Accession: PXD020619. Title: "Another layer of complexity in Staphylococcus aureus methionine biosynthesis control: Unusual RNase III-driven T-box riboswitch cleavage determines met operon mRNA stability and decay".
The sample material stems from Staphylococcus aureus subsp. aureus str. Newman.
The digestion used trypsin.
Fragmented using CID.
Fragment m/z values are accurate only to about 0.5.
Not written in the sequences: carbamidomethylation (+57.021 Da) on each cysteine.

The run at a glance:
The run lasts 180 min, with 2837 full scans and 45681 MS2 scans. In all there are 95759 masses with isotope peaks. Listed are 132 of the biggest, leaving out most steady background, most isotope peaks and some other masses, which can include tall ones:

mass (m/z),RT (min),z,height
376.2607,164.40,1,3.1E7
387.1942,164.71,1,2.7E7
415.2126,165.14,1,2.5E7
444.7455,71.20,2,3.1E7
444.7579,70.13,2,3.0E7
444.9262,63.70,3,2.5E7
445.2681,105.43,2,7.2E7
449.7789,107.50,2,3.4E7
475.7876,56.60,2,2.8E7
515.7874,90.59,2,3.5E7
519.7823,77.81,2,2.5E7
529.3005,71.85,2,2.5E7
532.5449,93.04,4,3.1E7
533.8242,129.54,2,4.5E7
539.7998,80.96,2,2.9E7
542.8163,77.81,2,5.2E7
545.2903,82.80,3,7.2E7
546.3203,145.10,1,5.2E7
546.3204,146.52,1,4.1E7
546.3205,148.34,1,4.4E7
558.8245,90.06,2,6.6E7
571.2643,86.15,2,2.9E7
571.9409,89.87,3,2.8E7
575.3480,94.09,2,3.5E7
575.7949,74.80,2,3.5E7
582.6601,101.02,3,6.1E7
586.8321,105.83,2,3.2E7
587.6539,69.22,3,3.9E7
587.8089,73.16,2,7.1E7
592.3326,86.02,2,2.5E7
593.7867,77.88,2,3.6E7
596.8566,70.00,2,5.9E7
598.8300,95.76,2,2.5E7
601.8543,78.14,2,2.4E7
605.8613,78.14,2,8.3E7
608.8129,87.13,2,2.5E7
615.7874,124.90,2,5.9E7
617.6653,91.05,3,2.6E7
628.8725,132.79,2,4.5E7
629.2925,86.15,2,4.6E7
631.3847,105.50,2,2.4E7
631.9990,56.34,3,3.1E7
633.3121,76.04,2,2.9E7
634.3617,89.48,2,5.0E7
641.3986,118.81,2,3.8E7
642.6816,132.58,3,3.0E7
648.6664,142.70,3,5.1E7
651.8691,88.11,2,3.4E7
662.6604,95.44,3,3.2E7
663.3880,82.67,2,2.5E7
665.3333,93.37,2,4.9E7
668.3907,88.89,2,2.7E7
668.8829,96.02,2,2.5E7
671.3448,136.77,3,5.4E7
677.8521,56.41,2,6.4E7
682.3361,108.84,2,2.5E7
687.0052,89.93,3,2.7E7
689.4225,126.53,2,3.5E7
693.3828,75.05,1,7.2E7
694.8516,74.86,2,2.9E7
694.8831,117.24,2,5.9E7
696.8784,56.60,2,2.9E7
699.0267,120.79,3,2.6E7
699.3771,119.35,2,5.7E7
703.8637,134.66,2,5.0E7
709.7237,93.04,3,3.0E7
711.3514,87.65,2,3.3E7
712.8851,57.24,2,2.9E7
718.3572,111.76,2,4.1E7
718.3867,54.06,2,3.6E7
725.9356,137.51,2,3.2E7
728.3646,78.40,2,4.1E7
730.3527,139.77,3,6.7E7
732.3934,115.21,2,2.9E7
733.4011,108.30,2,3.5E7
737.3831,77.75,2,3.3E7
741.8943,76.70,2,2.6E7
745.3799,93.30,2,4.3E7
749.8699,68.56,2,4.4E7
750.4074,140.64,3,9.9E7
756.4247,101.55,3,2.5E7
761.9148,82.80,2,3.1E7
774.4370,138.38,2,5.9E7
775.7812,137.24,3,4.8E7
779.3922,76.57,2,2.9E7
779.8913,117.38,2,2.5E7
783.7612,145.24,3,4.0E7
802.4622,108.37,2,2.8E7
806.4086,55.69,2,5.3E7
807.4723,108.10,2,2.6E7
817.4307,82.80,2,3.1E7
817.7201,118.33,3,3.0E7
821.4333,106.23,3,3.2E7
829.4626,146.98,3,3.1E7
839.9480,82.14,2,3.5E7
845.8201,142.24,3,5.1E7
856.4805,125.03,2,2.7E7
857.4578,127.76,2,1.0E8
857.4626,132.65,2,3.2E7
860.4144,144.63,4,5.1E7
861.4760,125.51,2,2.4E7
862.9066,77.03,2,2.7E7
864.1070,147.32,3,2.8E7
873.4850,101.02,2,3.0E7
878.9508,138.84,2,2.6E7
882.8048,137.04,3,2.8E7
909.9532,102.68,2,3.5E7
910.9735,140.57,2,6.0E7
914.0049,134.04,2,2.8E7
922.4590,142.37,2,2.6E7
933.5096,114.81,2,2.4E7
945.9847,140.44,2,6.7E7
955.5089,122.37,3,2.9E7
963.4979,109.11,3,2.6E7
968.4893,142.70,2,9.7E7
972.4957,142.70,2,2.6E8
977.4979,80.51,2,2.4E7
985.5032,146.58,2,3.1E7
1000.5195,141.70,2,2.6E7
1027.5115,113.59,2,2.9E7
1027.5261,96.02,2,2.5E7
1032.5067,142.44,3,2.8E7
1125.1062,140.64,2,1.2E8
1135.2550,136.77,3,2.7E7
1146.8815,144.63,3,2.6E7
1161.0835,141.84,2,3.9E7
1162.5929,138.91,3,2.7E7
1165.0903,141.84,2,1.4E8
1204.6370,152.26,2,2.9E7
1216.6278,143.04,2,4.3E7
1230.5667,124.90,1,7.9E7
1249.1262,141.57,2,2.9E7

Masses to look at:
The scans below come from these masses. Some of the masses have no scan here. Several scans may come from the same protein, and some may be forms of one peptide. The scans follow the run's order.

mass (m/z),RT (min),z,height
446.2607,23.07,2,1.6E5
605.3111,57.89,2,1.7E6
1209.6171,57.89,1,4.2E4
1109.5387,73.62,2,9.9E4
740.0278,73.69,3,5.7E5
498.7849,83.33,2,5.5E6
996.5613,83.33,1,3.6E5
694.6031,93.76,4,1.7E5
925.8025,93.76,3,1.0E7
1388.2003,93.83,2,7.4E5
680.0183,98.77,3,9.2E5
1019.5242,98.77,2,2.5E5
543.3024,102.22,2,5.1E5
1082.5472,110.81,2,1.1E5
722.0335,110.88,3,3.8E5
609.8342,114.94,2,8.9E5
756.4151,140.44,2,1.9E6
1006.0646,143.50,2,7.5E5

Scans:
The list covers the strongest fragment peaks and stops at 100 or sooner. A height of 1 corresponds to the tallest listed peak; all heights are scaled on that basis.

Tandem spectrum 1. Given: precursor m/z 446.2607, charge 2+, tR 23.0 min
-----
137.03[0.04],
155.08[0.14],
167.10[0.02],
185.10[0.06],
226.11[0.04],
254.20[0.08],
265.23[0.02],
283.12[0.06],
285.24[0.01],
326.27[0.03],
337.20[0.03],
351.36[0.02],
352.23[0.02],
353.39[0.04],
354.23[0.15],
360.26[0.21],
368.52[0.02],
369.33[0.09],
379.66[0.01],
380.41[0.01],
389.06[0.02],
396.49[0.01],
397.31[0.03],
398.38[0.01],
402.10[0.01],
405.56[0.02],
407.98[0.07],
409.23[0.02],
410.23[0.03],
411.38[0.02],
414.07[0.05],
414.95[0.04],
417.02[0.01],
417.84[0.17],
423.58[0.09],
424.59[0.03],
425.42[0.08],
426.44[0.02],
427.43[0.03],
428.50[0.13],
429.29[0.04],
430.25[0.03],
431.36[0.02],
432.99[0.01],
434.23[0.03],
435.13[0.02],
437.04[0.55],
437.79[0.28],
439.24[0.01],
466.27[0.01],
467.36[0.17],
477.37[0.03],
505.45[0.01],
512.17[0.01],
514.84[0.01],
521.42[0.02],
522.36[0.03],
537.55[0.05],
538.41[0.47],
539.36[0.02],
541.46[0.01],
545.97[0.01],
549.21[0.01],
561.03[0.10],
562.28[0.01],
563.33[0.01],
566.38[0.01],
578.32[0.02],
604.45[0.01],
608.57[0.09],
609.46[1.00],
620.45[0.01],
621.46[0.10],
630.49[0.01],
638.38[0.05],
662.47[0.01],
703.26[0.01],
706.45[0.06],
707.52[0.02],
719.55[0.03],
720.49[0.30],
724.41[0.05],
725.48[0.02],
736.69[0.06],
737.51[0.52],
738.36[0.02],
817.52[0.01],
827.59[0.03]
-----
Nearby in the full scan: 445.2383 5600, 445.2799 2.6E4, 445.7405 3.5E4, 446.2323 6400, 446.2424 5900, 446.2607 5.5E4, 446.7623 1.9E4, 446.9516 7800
Best candidate: GPQAANVVK[+8.0142]
Match probability: 0.99
From: Cold shock protein CspA (cspA, Q7A2R8)
Explained peaks: [(254.20, "y2"), (353.39, "y3"), (467.36, "y4"), (538.41, "y5"), (609.46, "y6"), (737.51, "y7"), (369.33, "y7++"), (417.84, "y8++"), (283.12, "b3"), (354.23, "b4"), (638.38, "b7"), (337.20, "b4-NH3"), (522.36, "b6-NH3"), (326.27, "a4"), (397.31, "a5"), (155.08, "y1 or b2"), (720.49, "y7-NH3 or b8-NH3"), (437.04, "precursor-H2O++"), (738.36, "y7 isotope")]

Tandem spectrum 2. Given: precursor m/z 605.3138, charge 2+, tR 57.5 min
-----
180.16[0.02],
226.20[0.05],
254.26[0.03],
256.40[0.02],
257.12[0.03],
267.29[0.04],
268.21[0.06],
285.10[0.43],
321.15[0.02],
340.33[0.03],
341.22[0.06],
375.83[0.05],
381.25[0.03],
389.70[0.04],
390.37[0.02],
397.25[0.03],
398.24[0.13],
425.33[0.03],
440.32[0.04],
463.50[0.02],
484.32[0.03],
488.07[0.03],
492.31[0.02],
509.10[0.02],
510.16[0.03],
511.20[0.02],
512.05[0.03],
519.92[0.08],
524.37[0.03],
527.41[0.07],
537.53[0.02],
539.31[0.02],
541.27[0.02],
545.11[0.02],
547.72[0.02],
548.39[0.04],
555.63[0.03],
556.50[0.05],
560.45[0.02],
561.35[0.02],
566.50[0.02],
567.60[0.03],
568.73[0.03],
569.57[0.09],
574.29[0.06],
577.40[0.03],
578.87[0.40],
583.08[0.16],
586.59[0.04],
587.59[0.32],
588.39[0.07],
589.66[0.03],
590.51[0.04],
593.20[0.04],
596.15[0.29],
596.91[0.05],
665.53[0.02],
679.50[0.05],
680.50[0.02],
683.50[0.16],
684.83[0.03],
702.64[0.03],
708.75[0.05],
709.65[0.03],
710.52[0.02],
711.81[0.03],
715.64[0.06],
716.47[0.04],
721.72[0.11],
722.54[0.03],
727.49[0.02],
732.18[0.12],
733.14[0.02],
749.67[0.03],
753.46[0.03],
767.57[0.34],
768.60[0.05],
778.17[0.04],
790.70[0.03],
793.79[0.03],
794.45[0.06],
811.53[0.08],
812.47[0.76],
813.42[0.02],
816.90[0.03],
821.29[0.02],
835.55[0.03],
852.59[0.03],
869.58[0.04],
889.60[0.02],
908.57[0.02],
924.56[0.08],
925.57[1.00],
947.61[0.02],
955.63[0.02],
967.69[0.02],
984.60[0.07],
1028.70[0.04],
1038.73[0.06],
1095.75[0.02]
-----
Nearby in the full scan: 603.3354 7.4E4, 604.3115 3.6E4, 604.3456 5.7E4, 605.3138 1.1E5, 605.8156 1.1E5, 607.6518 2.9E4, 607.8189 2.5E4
Best candidate: NGLIENEVDAK[+8.0142]
Match probability: 0.99
From: D-isomer specific 2-hydroxyacid dehydrogenase family protein (NWMN_1754, A0A0H3KDL7)
Explained peaks: [(226.20, "y2"), (341.22, "y3"), (440.32, "y4"), (569.57, "y5"), (683.50, "y6"), (812.47, "y7"), (925.57, "y8"), (1095.75, "y10"), (285.10, "b3"), (398.24, "b4"), (527.41, "b5"), (869.58, "b8"), (984.60, "b9"), (665.53, "y6-H2O"), (794.45, "y7-H2O"), (908.57, "y8-NH3"), (267.29, "b3-H2O"), (268.21, "b3-NH3"), (381.25, "b4-NH3"), (753.46, "b7-NH3"), (852.59, "b8-NH3"), (596.15, "precursor-H2O++"), (813.42, "y7 isotope")]

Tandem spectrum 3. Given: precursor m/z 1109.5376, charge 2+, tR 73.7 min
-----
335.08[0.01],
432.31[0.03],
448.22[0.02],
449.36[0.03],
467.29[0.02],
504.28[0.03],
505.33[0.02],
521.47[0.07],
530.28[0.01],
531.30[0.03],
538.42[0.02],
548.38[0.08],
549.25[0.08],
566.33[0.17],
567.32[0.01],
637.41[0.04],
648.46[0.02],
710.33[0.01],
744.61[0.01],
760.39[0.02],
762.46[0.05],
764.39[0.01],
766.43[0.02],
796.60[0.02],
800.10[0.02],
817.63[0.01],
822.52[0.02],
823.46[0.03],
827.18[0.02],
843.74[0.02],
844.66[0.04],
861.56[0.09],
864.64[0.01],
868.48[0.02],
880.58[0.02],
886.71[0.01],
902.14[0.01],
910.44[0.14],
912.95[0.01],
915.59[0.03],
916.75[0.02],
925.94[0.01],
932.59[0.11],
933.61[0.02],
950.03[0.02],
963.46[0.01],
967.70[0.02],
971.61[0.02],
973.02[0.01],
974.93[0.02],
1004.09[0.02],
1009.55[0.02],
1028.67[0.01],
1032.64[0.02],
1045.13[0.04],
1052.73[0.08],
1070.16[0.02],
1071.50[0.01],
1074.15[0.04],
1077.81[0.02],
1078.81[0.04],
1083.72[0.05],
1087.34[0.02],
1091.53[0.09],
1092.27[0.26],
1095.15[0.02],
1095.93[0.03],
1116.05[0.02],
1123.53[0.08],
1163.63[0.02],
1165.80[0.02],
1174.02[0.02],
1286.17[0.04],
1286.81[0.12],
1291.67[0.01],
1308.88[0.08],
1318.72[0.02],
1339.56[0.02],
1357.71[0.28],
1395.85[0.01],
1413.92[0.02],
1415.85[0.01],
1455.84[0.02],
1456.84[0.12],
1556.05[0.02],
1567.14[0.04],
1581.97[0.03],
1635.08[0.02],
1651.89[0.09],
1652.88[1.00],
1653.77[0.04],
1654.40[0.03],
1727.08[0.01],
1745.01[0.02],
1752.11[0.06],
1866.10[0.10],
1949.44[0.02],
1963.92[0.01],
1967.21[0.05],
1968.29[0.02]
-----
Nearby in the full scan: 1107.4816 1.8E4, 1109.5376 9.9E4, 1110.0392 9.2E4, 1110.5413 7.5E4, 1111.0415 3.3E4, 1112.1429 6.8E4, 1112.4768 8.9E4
Best candidate: NHTNVPVVAYNVSGEYSMTK[+8.0142]
Match probability: 0.99
From: Delta-aminolevulinic acid dehydratase (hemB, P0C1R9)
Explained peaks: [(637.41, "y5"), (823.46, "y7"), (910.44, "y8"), (1123.53, "y10"), (1286.81, "y11"), (1357.71, "y12"), (1456.84, "y13"), (1652.88, "y15"), (1752.11, "y16"), (1866.10, "y17"), (1967.21, "y18"), (1052.73, "y19++"), (467.29, "b4"), (566.33, "b5"), (762.46, "b7"), (861.56, "b8"), (932.59, "b9"), (1308.88, "b12"), (1581.97, "b15"), (1745.01, "b16"), (1339.56, "y12-H2O"), (1635.08, "y15-H2O"), (449.36, "b4-H2O"), (548.38, "b5-H2O"), (549.25, "b5-NH3"), (844.66, "b8-NH3"), (915.59, "b9-NH3"), (1078.81, "b10-NH3"), (538.42, "a5"), (567.32, "b5 isotope"), (916.75, "b9-NH3 isotope"), (1653.77, "y15 isotope"), (1968.29, "y18 isotope")]

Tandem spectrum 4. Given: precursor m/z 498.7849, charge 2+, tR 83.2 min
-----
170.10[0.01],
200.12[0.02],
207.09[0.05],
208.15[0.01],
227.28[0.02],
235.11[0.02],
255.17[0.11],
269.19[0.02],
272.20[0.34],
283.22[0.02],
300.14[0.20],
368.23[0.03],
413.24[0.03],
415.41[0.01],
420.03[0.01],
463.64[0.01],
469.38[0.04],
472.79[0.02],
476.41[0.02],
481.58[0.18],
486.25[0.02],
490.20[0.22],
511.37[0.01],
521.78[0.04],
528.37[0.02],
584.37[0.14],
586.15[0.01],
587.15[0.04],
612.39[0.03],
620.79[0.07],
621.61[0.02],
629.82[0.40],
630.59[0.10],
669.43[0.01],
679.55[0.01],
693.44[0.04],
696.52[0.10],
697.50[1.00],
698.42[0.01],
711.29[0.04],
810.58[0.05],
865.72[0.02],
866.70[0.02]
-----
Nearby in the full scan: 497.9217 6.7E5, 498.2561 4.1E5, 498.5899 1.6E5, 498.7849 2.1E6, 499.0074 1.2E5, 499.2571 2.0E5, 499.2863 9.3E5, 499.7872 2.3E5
Best candidate: WIIDTVNK[+8.0142]
Match probability: 0.99
From: Delta-hemolysin (hld, P0C1V1)
Explained peaks: [(269.19, "y2"), (368.23, "y3"), (469.38, "y4"), (584.37, "y5"), (697.50, "y6"), (810.58, "y7"), (300.14, "b2"), (413.24, "b3"), (528.37, "b4"), (272.20, "a2"), (698.42, "y6 isotope")]

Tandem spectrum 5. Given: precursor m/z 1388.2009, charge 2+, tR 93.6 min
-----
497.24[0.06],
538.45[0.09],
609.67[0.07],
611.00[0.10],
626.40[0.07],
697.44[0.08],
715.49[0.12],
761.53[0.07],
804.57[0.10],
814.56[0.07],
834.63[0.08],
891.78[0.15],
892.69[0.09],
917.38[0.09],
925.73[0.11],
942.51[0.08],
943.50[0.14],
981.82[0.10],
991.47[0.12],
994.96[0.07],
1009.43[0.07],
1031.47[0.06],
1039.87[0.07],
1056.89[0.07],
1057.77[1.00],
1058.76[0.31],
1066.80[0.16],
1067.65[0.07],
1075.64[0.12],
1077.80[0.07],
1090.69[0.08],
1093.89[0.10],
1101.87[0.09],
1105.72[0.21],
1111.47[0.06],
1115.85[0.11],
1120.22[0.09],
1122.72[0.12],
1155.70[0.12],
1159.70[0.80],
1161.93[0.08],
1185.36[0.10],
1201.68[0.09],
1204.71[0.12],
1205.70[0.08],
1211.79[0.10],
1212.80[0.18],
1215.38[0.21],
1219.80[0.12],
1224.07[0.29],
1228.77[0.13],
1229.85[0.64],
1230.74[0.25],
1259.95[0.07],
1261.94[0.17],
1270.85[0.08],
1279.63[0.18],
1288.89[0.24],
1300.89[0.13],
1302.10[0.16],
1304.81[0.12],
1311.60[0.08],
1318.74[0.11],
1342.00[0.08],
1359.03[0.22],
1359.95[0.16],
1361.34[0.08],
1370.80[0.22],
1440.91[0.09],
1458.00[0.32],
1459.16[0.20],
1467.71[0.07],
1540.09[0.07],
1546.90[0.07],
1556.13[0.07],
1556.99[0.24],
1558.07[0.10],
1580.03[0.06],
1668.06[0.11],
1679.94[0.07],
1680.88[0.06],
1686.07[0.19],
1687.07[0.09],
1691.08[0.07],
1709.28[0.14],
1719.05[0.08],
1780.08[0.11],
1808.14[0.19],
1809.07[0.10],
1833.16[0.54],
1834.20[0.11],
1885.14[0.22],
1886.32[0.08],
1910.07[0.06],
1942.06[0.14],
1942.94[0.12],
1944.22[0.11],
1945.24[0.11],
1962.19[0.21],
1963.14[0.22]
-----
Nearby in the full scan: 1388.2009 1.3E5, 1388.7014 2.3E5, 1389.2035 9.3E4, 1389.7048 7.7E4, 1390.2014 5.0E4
Best candidate: SLEEGQAVEFEVVEGDR[+10.0083]GPQAANVVK[+8.0142]
Match probability: 0.99
From: Cold shock protein CspA (cspA, Q7A2R8)
Explained peaks: [(538.45, "y5"), (609.67, "y6"), (834.63, "y8"), (891.78, "y9"), (1057.77, "y10"), (1229.85, "y12"), (1458.00, "y14"), (1556.99, "y15"), (1686.07, "y16"), (1833.16, "y17"), (917.38, "y17++"), (1962.19, "y18"), (981.82, "y18++"), (1031.47, "y19++"), (1066.80, "y20++"), (1224.07, "y23++"), (715.49, "b7"), (814.56, "b8"), (943.50, "b9"), (1090.69, "b10"), (1219.80, "b11"), (1318.74, "b12"), (1546.90, "b14"), (1719.05, "b16"), (1885.14, "b17"), (1942.06, "b18"), (1261.94, "b24++"), (1039.87, "y10-H2O"), (1211.79, "y12-H2O"), (1212.80, "y12-NH3"), (1342.00, "y13-NH3"), (1440.91, "y14-NH3"), (1540.09, "y15-NH3"), (1668.06, "y16-H2O"), (626.40, "b6-H2O"), (697.44, "b7-H2O"), (1201.68, "b11-H2O"), (892.69, "y9 isotope"), (1058.76, "y10 isotope"), (1230.74, "y12 isotope"), (1459.16, "y14 isotope"), (1558.07, "y15 isotope"), (1687.07, "y16 isotope"), (1834.20, "y17 isotope"), (1886.32, "b17 isotope"), (1942.94, "b18 isotope"), (1963.14, "y18 isotope")]

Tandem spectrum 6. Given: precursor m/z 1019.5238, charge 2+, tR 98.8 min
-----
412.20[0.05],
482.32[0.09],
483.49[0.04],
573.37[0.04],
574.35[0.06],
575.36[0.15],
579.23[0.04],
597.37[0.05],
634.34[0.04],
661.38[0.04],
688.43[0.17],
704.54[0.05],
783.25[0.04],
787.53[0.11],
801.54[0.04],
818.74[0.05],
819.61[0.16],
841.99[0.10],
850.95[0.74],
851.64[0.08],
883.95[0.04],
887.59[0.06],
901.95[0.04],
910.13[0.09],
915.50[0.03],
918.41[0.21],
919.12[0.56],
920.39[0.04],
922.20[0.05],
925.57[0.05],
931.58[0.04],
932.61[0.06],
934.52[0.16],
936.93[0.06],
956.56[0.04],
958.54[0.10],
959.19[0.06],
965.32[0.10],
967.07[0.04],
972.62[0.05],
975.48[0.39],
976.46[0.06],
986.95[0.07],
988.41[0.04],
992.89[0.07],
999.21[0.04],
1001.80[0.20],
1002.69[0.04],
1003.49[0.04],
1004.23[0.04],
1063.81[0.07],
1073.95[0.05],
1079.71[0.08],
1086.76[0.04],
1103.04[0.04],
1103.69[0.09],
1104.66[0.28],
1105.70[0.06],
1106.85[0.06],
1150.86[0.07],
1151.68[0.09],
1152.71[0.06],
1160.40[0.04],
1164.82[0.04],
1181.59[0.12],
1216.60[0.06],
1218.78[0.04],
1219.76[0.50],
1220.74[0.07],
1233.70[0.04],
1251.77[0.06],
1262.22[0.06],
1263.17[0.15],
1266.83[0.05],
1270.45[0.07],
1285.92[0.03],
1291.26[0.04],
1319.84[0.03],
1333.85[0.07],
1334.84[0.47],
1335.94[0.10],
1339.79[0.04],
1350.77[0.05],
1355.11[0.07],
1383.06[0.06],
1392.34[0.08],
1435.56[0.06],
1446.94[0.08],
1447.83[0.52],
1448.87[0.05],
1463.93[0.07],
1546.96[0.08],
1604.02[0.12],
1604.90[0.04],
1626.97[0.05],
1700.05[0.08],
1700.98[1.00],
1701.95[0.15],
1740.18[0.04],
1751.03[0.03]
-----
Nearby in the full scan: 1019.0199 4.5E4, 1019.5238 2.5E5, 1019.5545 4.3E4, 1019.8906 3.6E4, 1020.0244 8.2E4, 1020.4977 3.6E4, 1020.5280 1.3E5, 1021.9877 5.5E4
Best candidate: SNK[+8.0142]PGVLDDEGMVLYLNR[+10.0083]
Match probability: 0.85
Also possible: SNK[+8.0142]PGVIDDEGMVLYLNR[+10.0083] (0.15)
Leucine and isoleucine cannot be told apart here.
From: Staphylococcal tandem lipoprotein (lpl9nm, A0A0H3K710)
Explained peaks, taking the likeliest candidate: [(412.20, "y3"), (575.36, "y4"), (688.43, "y5"), (787.53, "y6"), (918.41, "y7"), (975.48, "y8"), (1104.66, "y9"), (1219.76, "y10"), (1334.84, "y11"), (1447.83, "y12"), (1546.96, "y13"), (1604.02, "y14"), (1700.98, "y15"), (850.95, "y15++"), (919.12, "y16++"), (704.54, "b7"), (819.61, "b8"), (934.52, "b9"), (1251.77, "b12"), (1350.77, "b13"), (1463.93, "b14"), (1626.97, "b15"), (958.54, "y8-NH3"), (1086.76, "y9-H2O"), (841.99, "y15-H2O++"), (910.13, "y16-H2O++"), (573.37, "b6-H2O"), (574.35, "b6-NH3"), (801.54, "b8-H2O"), (1103.69, "b11-NH3"), (1233.70, "b12-H2O"), (1446.94, "b14-NH3"), (976.46, "y8 isotope"), (1105.70, "y9 isotope"), (1220.74, "y10 isotope"), (1335.94, "y11 isotope"), (1448.87, "y12 isotope"), (1604.90, "y14 isotope"), (1701.95, "y15 isotope")]

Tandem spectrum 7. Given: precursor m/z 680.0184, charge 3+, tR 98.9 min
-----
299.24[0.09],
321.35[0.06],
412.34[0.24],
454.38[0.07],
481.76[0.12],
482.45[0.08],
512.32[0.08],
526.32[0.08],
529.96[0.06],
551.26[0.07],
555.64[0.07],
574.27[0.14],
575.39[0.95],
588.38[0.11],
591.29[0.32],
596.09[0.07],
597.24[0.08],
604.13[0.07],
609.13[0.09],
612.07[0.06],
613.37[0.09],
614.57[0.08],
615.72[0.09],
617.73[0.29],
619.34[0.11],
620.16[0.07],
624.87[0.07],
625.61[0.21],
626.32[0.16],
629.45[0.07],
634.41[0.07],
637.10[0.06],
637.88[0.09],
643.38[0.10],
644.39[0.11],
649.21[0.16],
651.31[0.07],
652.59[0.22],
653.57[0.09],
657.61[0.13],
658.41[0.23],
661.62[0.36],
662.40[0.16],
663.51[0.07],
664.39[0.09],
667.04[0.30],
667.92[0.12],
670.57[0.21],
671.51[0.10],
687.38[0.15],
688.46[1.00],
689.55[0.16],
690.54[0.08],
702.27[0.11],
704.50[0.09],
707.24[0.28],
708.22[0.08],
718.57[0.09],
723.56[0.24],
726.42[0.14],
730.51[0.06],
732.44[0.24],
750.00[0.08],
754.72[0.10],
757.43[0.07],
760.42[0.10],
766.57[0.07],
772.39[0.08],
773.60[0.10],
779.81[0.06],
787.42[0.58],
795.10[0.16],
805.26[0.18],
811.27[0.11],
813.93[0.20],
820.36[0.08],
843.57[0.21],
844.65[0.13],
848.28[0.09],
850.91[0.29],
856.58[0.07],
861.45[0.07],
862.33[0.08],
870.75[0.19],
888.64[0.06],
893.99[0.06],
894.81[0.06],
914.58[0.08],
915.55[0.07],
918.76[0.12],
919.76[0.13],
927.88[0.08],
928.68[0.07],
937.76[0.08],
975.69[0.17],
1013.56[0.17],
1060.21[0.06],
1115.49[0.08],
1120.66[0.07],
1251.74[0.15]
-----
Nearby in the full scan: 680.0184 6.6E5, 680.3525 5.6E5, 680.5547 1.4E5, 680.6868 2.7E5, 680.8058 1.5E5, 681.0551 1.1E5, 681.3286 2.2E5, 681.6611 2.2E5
The same neutral mass as scan 6, at another charge and at about the same time. Shared peaks include that scan's b7, b12, y3, y4, y5, y6, y8 and y15++.
Best candidate: SNK[+8.0142]PGVLDDEGMVLYLNR[+10.0083]
Match probability: 0.85
Also possible: SNK[+8.0142]PGVIDDEGMVLYLNR[+10.0083] (0.15)
Leucine and isoleucine cannot be told apart here.
From: Staphylococcal tandem lipoprotein (lpl9nm, A0A0H3K710)
Explained peaks, taking the likeliest candidate: [(299.24, "y2"), (412.34, "y3"), (575.39, "y4"), (688.46, "y5"), (787.42, "y6"), (975.69, "y8"), (850.91, "y15++"), (591.29, "b6"), (704.50, "b7"), (1120.66, "b11"), (1251.74, "b12"), (626.32, "b12++"), (732.44, "b14++"), (813.93, "b15++"), (870.75, "b16++"), (667.04, "b13-H2O++"), (689.55, "y5 isotope")]

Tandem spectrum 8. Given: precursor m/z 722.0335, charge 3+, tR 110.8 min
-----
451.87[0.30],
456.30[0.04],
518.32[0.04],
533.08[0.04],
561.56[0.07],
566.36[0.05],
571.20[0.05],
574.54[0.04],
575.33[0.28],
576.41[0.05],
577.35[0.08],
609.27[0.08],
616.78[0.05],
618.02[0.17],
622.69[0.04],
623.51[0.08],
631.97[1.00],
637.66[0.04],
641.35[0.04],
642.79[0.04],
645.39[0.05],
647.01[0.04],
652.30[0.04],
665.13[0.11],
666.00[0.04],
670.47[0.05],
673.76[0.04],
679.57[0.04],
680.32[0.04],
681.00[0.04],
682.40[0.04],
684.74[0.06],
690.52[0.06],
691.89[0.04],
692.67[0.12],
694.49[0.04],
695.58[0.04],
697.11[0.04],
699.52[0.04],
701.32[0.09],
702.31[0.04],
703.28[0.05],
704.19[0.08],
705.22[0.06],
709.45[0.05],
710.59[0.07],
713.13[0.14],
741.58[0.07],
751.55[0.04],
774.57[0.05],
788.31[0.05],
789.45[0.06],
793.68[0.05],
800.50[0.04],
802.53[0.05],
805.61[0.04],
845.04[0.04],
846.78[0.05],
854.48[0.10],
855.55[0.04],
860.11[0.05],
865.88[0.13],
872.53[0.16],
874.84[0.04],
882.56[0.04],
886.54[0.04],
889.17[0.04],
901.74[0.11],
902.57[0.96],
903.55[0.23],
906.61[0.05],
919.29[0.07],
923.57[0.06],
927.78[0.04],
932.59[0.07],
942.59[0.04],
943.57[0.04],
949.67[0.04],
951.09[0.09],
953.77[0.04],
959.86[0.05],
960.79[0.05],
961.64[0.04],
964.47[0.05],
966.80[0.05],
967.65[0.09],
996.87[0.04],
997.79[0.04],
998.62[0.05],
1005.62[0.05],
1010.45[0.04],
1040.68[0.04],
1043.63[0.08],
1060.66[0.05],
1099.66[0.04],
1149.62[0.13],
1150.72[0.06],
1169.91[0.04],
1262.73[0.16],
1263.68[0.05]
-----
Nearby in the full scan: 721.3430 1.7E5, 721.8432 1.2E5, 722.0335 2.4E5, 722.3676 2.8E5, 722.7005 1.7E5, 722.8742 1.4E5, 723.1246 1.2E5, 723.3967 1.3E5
Best candidate: R[+10.0083]GLDEAGYYNIPIMSYGVK[+8.0142]
Match probability: 0.99
From: Delta-aminolevulinic acid dehydratase (hemB, P0C1R9)
Explained peaks: [(805.61, "y7"), (902.57, "y8"), (451.87, "y8++"), (709.45, "b7"), (872.53, "b8"), (1149.62, "b10"), (575.33, "b10++"), (1262.73, "b11"), (631.97, "b11++"), (854.48, "b8-H2O"), (903.55, "y8 isotope"), (1150.72, "b10 isotope"), (1263.68, "b11 isotope")]

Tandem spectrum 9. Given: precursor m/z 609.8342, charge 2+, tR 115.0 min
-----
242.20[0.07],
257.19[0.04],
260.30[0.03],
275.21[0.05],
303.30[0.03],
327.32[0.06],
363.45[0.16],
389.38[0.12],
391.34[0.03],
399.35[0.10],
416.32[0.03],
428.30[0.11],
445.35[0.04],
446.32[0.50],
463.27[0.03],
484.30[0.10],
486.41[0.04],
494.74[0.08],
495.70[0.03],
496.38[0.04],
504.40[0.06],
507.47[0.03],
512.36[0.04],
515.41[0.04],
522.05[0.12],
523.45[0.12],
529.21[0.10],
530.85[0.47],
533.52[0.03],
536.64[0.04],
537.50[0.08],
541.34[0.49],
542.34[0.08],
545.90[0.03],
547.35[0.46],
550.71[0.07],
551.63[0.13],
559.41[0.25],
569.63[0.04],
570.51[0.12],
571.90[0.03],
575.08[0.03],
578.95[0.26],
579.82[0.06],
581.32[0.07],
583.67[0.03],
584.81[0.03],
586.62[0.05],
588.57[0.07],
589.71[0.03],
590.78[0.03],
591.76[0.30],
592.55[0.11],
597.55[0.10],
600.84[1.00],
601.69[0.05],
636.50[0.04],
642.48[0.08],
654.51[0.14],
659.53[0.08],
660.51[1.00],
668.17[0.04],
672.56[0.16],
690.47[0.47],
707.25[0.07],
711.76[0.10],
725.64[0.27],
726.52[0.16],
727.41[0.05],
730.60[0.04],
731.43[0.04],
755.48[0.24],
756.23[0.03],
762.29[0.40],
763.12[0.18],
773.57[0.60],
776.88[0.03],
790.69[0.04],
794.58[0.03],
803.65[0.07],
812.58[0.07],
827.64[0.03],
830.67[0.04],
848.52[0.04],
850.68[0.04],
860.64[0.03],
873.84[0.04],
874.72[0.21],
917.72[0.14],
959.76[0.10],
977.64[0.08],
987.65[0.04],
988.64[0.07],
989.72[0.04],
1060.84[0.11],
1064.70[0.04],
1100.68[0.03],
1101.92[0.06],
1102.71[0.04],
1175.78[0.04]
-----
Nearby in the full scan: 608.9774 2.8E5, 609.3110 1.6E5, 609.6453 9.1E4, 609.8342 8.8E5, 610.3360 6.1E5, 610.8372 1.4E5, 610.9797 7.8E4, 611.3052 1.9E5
Best candidate: GTWTILTGFSK[+8.0142]
Match probability: 0.99
From: Staphylococcal tandem lipoprotein (lpl9nm, A0A0H3K710)
Explained peaks: [(242.20, "y2"), (389.38, "y3"), (547.35, "y5"), (660.51, "y6"), (773.57, "y7"), (874.72, "y8"), (1060.84, "y9"), (530.85, "y9++"), (559.41, "b5"), (672.56, "b6"), (830.67, "b8"), (977.64, "b9"), (1064.70, "b10"), (642.48, "y6-H2O"), (522.05, "y9-H2O++"), (327.32, "b3-H2O"), (428.30, "b4-H2O"), (541.34, "b5-H2O"), (654.51, "b6-H2O"), (755.48, "b7-H2O"), (812.58, "b8-H2O"), (446.32, "y4 or b4"), (600.84, "precursor-H2O++"), (542.34, "b5-H2O isotope")]

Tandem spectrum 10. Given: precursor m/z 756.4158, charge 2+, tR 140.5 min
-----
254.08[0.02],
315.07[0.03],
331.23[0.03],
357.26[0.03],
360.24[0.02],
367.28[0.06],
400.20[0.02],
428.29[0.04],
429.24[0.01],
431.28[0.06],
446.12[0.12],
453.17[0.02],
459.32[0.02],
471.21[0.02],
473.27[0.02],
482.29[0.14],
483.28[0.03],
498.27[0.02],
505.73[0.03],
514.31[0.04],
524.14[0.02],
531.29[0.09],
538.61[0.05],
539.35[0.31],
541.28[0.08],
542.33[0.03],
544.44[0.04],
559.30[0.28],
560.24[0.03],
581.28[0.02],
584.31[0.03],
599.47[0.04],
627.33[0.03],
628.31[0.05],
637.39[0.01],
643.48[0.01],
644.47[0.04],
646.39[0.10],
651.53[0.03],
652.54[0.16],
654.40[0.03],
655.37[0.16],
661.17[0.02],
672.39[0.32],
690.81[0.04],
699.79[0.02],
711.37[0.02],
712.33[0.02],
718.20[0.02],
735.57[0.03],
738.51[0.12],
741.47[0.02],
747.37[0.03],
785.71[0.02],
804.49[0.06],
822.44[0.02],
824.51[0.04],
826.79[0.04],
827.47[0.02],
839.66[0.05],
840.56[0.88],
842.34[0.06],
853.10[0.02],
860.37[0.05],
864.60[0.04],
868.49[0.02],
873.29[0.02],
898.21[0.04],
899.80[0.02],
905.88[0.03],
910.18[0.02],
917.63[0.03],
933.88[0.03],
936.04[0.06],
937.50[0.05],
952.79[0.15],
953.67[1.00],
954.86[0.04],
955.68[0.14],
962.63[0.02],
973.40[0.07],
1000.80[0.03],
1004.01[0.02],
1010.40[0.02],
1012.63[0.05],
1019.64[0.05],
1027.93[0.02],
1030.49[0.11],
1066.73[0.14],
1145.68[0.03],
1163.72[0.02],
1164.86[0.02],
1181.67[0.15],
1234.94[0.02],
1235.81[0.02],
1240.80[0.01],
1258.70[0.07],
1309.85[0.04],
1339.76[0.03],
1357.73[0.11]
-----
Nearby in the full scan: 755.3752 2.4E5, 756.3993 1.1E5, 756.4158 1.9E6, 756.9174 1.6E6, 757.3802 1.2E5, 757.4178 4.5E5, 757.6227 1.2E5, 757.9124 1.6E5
Best candidate: MAQDIISTIGDLVK[+8.0142]
Match probability: 0.99
From: Delta-hemolysin (hld, P0C1V1)
Explained peaks: [(367.28, "y3"), (482.29, "y4"), (539.35, "y5"), (652.54, "y6"), (840.56, "y8"), (953.67, "y9"), (1066.73, "y10"), (1181.67, "y11"), (1309.85, "y12"), (331.23, "b3"), (446.12, "b4"), (559.30, "b5"), (672.39, "b6"), (860.37, "b8"), (973.40, "b9"), (1030.49, "b10"), (1145.68, "b11"), (1258.70, "b12"), (1357.73, "b13"), (735.57, "y7-H2O"), (822.44, "y8-H2O"), (646.39, "y12-H2O++"), (428.29, "b4-H2O"), (541.28, "b5-H2O"), (654.40, "b6-H2O"), (655.37, "b6-NH3"), (1012.63, "b10-H2O"), (1339.76, "b13-H2O"), (531.29, "a5"), (644.47, "a6"), (483.28, "y4 isotope"), (560.24, "b5 isotope"), (954.86, "y9 isotope")]

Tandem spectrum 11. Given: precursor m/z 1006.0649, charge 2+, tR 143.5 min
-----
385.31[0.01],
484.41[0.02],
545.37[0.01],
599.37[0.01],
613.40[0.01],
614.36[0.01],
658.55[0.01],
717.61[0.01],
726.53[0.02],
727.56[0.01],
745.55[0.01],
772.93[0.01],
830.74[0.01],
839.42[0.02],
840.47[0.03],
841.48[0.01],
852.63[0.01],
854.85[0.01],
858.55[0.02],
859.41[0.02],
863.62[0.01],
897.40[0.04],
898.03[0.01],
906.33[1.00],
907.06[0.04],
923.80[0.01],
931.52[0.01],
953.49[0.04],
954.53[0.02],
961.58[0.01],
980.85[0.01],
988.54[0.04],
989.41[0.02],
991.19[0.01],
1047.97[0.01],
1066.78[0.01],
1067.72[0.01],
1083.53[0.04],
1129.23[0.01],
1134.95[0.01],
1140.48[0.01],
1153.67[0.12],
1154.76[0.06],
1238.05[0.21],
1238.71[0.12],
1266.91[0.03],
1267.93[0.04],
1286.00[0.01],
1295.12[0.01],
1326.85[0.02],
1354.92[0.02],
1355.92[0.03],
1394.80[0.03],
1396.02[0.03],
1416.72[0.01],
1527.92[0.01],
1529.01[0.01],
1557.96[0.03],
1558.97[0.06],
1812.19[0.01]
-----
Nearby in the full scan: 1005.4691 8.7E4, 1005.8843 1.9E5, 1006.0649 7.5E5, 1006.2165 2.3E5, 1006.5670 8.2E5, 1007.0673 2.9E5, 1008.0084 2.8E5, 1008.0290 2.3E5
Best candidate: SLPGVYQISLNLLESELK[+8.0142]
Match probability: 0.99
From: Delta-aminolevulinic acid dehydratase (hemB, P0C1R9)
Explained peaks: [(484.41, "y4"), (953.49, "y8"), (1153.67, "y10"), (1266.91, "y11"), (1394.80, "y12"), (1557.96, "y13"), (906.33, "y16++"), (840.47, "b8-H2O"), (1267.93, "b12-H2O"), (954.53, "y8 isotope")]

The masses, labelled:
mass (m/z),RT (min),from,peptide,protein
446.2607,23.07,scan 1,GPQAANVVK[+8.0142],cspA
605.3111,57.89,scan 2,NGLIENEVDAK[+8.0142],D-isomer specific 2-hydroxyacid dehydrogenase family protein (A0A0H3KDL7)
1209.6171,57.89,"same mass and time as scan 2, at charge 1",NGLIENEVDAK[+8.0142],D-isomer specific 2-hydroxyacid dehydrogenase family protein (A0A0H3KDL7)
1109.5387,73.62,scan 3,NHTNVPVVAYNVSGEYSMTK[+8.0142],hemB
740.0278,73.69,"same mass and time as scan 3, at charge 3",NHTNVPVVAYNVSGEYSMTK[+8.0142],hemB
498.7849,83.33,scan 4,WIIDTVNK[+8.0142],hld
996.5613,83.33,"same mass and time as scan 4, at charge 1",WIIDTVNK[+8.0142],hld
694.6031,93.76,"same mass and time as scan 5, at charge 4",SLEEGQAVEFEVVEGDR[+10.0083]GPQAANVVK[+8.0142],cspA
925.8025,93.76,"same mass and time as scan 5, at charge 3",SLEEGQAVEFEVVEGDR[+10.0083]GPQAANVVK[+8.0142],cspA
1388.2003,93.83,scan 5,SLEEGQAVEFEVVEGDR[+10.0083]GPQAANVVK[+8.0142],cspA
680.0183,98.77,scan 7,SNK[+8.0142]PGVLDDEGMVLYLNR[+10.0083],lpl9nm
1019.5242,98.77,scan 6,SNK[+8.0142]PGVLDDEGMVLYLNR[+10.0083],lpl9nm
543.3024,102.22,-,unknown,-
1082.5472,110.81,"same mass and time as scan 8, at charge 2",R[+10.0083]GLDEAGYYNIPIMSYGVK[+8.0142],hemB
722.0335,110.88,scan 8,R[+10.0083]GLDEAGYYNIPIMSYGVK[+8.0142],hemB
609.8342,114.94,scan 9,GTWTILTGFSK[+8.0142],lpl9nm
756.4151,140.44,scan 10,MAQDIISTIGDLVK[+8.0142],hld
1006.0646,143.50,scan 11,SLPGVYQISLNLLESELK[+8.0142],hemB

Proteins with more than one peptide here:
- Scans 1 and 5: 2 peptides of Cold shock protein CspA (cspA, Q7A2R8). These scans cover residues 40-65 of its 66 residues.
- Scans 3, 8 and 11: 3 peptides of Delta-aminolevulinic acid dehydratase (hemB, P0C1R9). These scans cover residues 47-64, 177-195 and 262-281 of its 323 residues.
- Scans 4 and 10: 2 peptides of Delta-hemolysin (hld, P0C1V1). These scans cover residues 1-22 of its 26 residues.
- Scans 6, 7 and 9: 2 peptides of Staphylococcal tandem lipoprotein (lpl9nm, A0A0H3K710). These scans cover residues 82-110 of its 270 residues.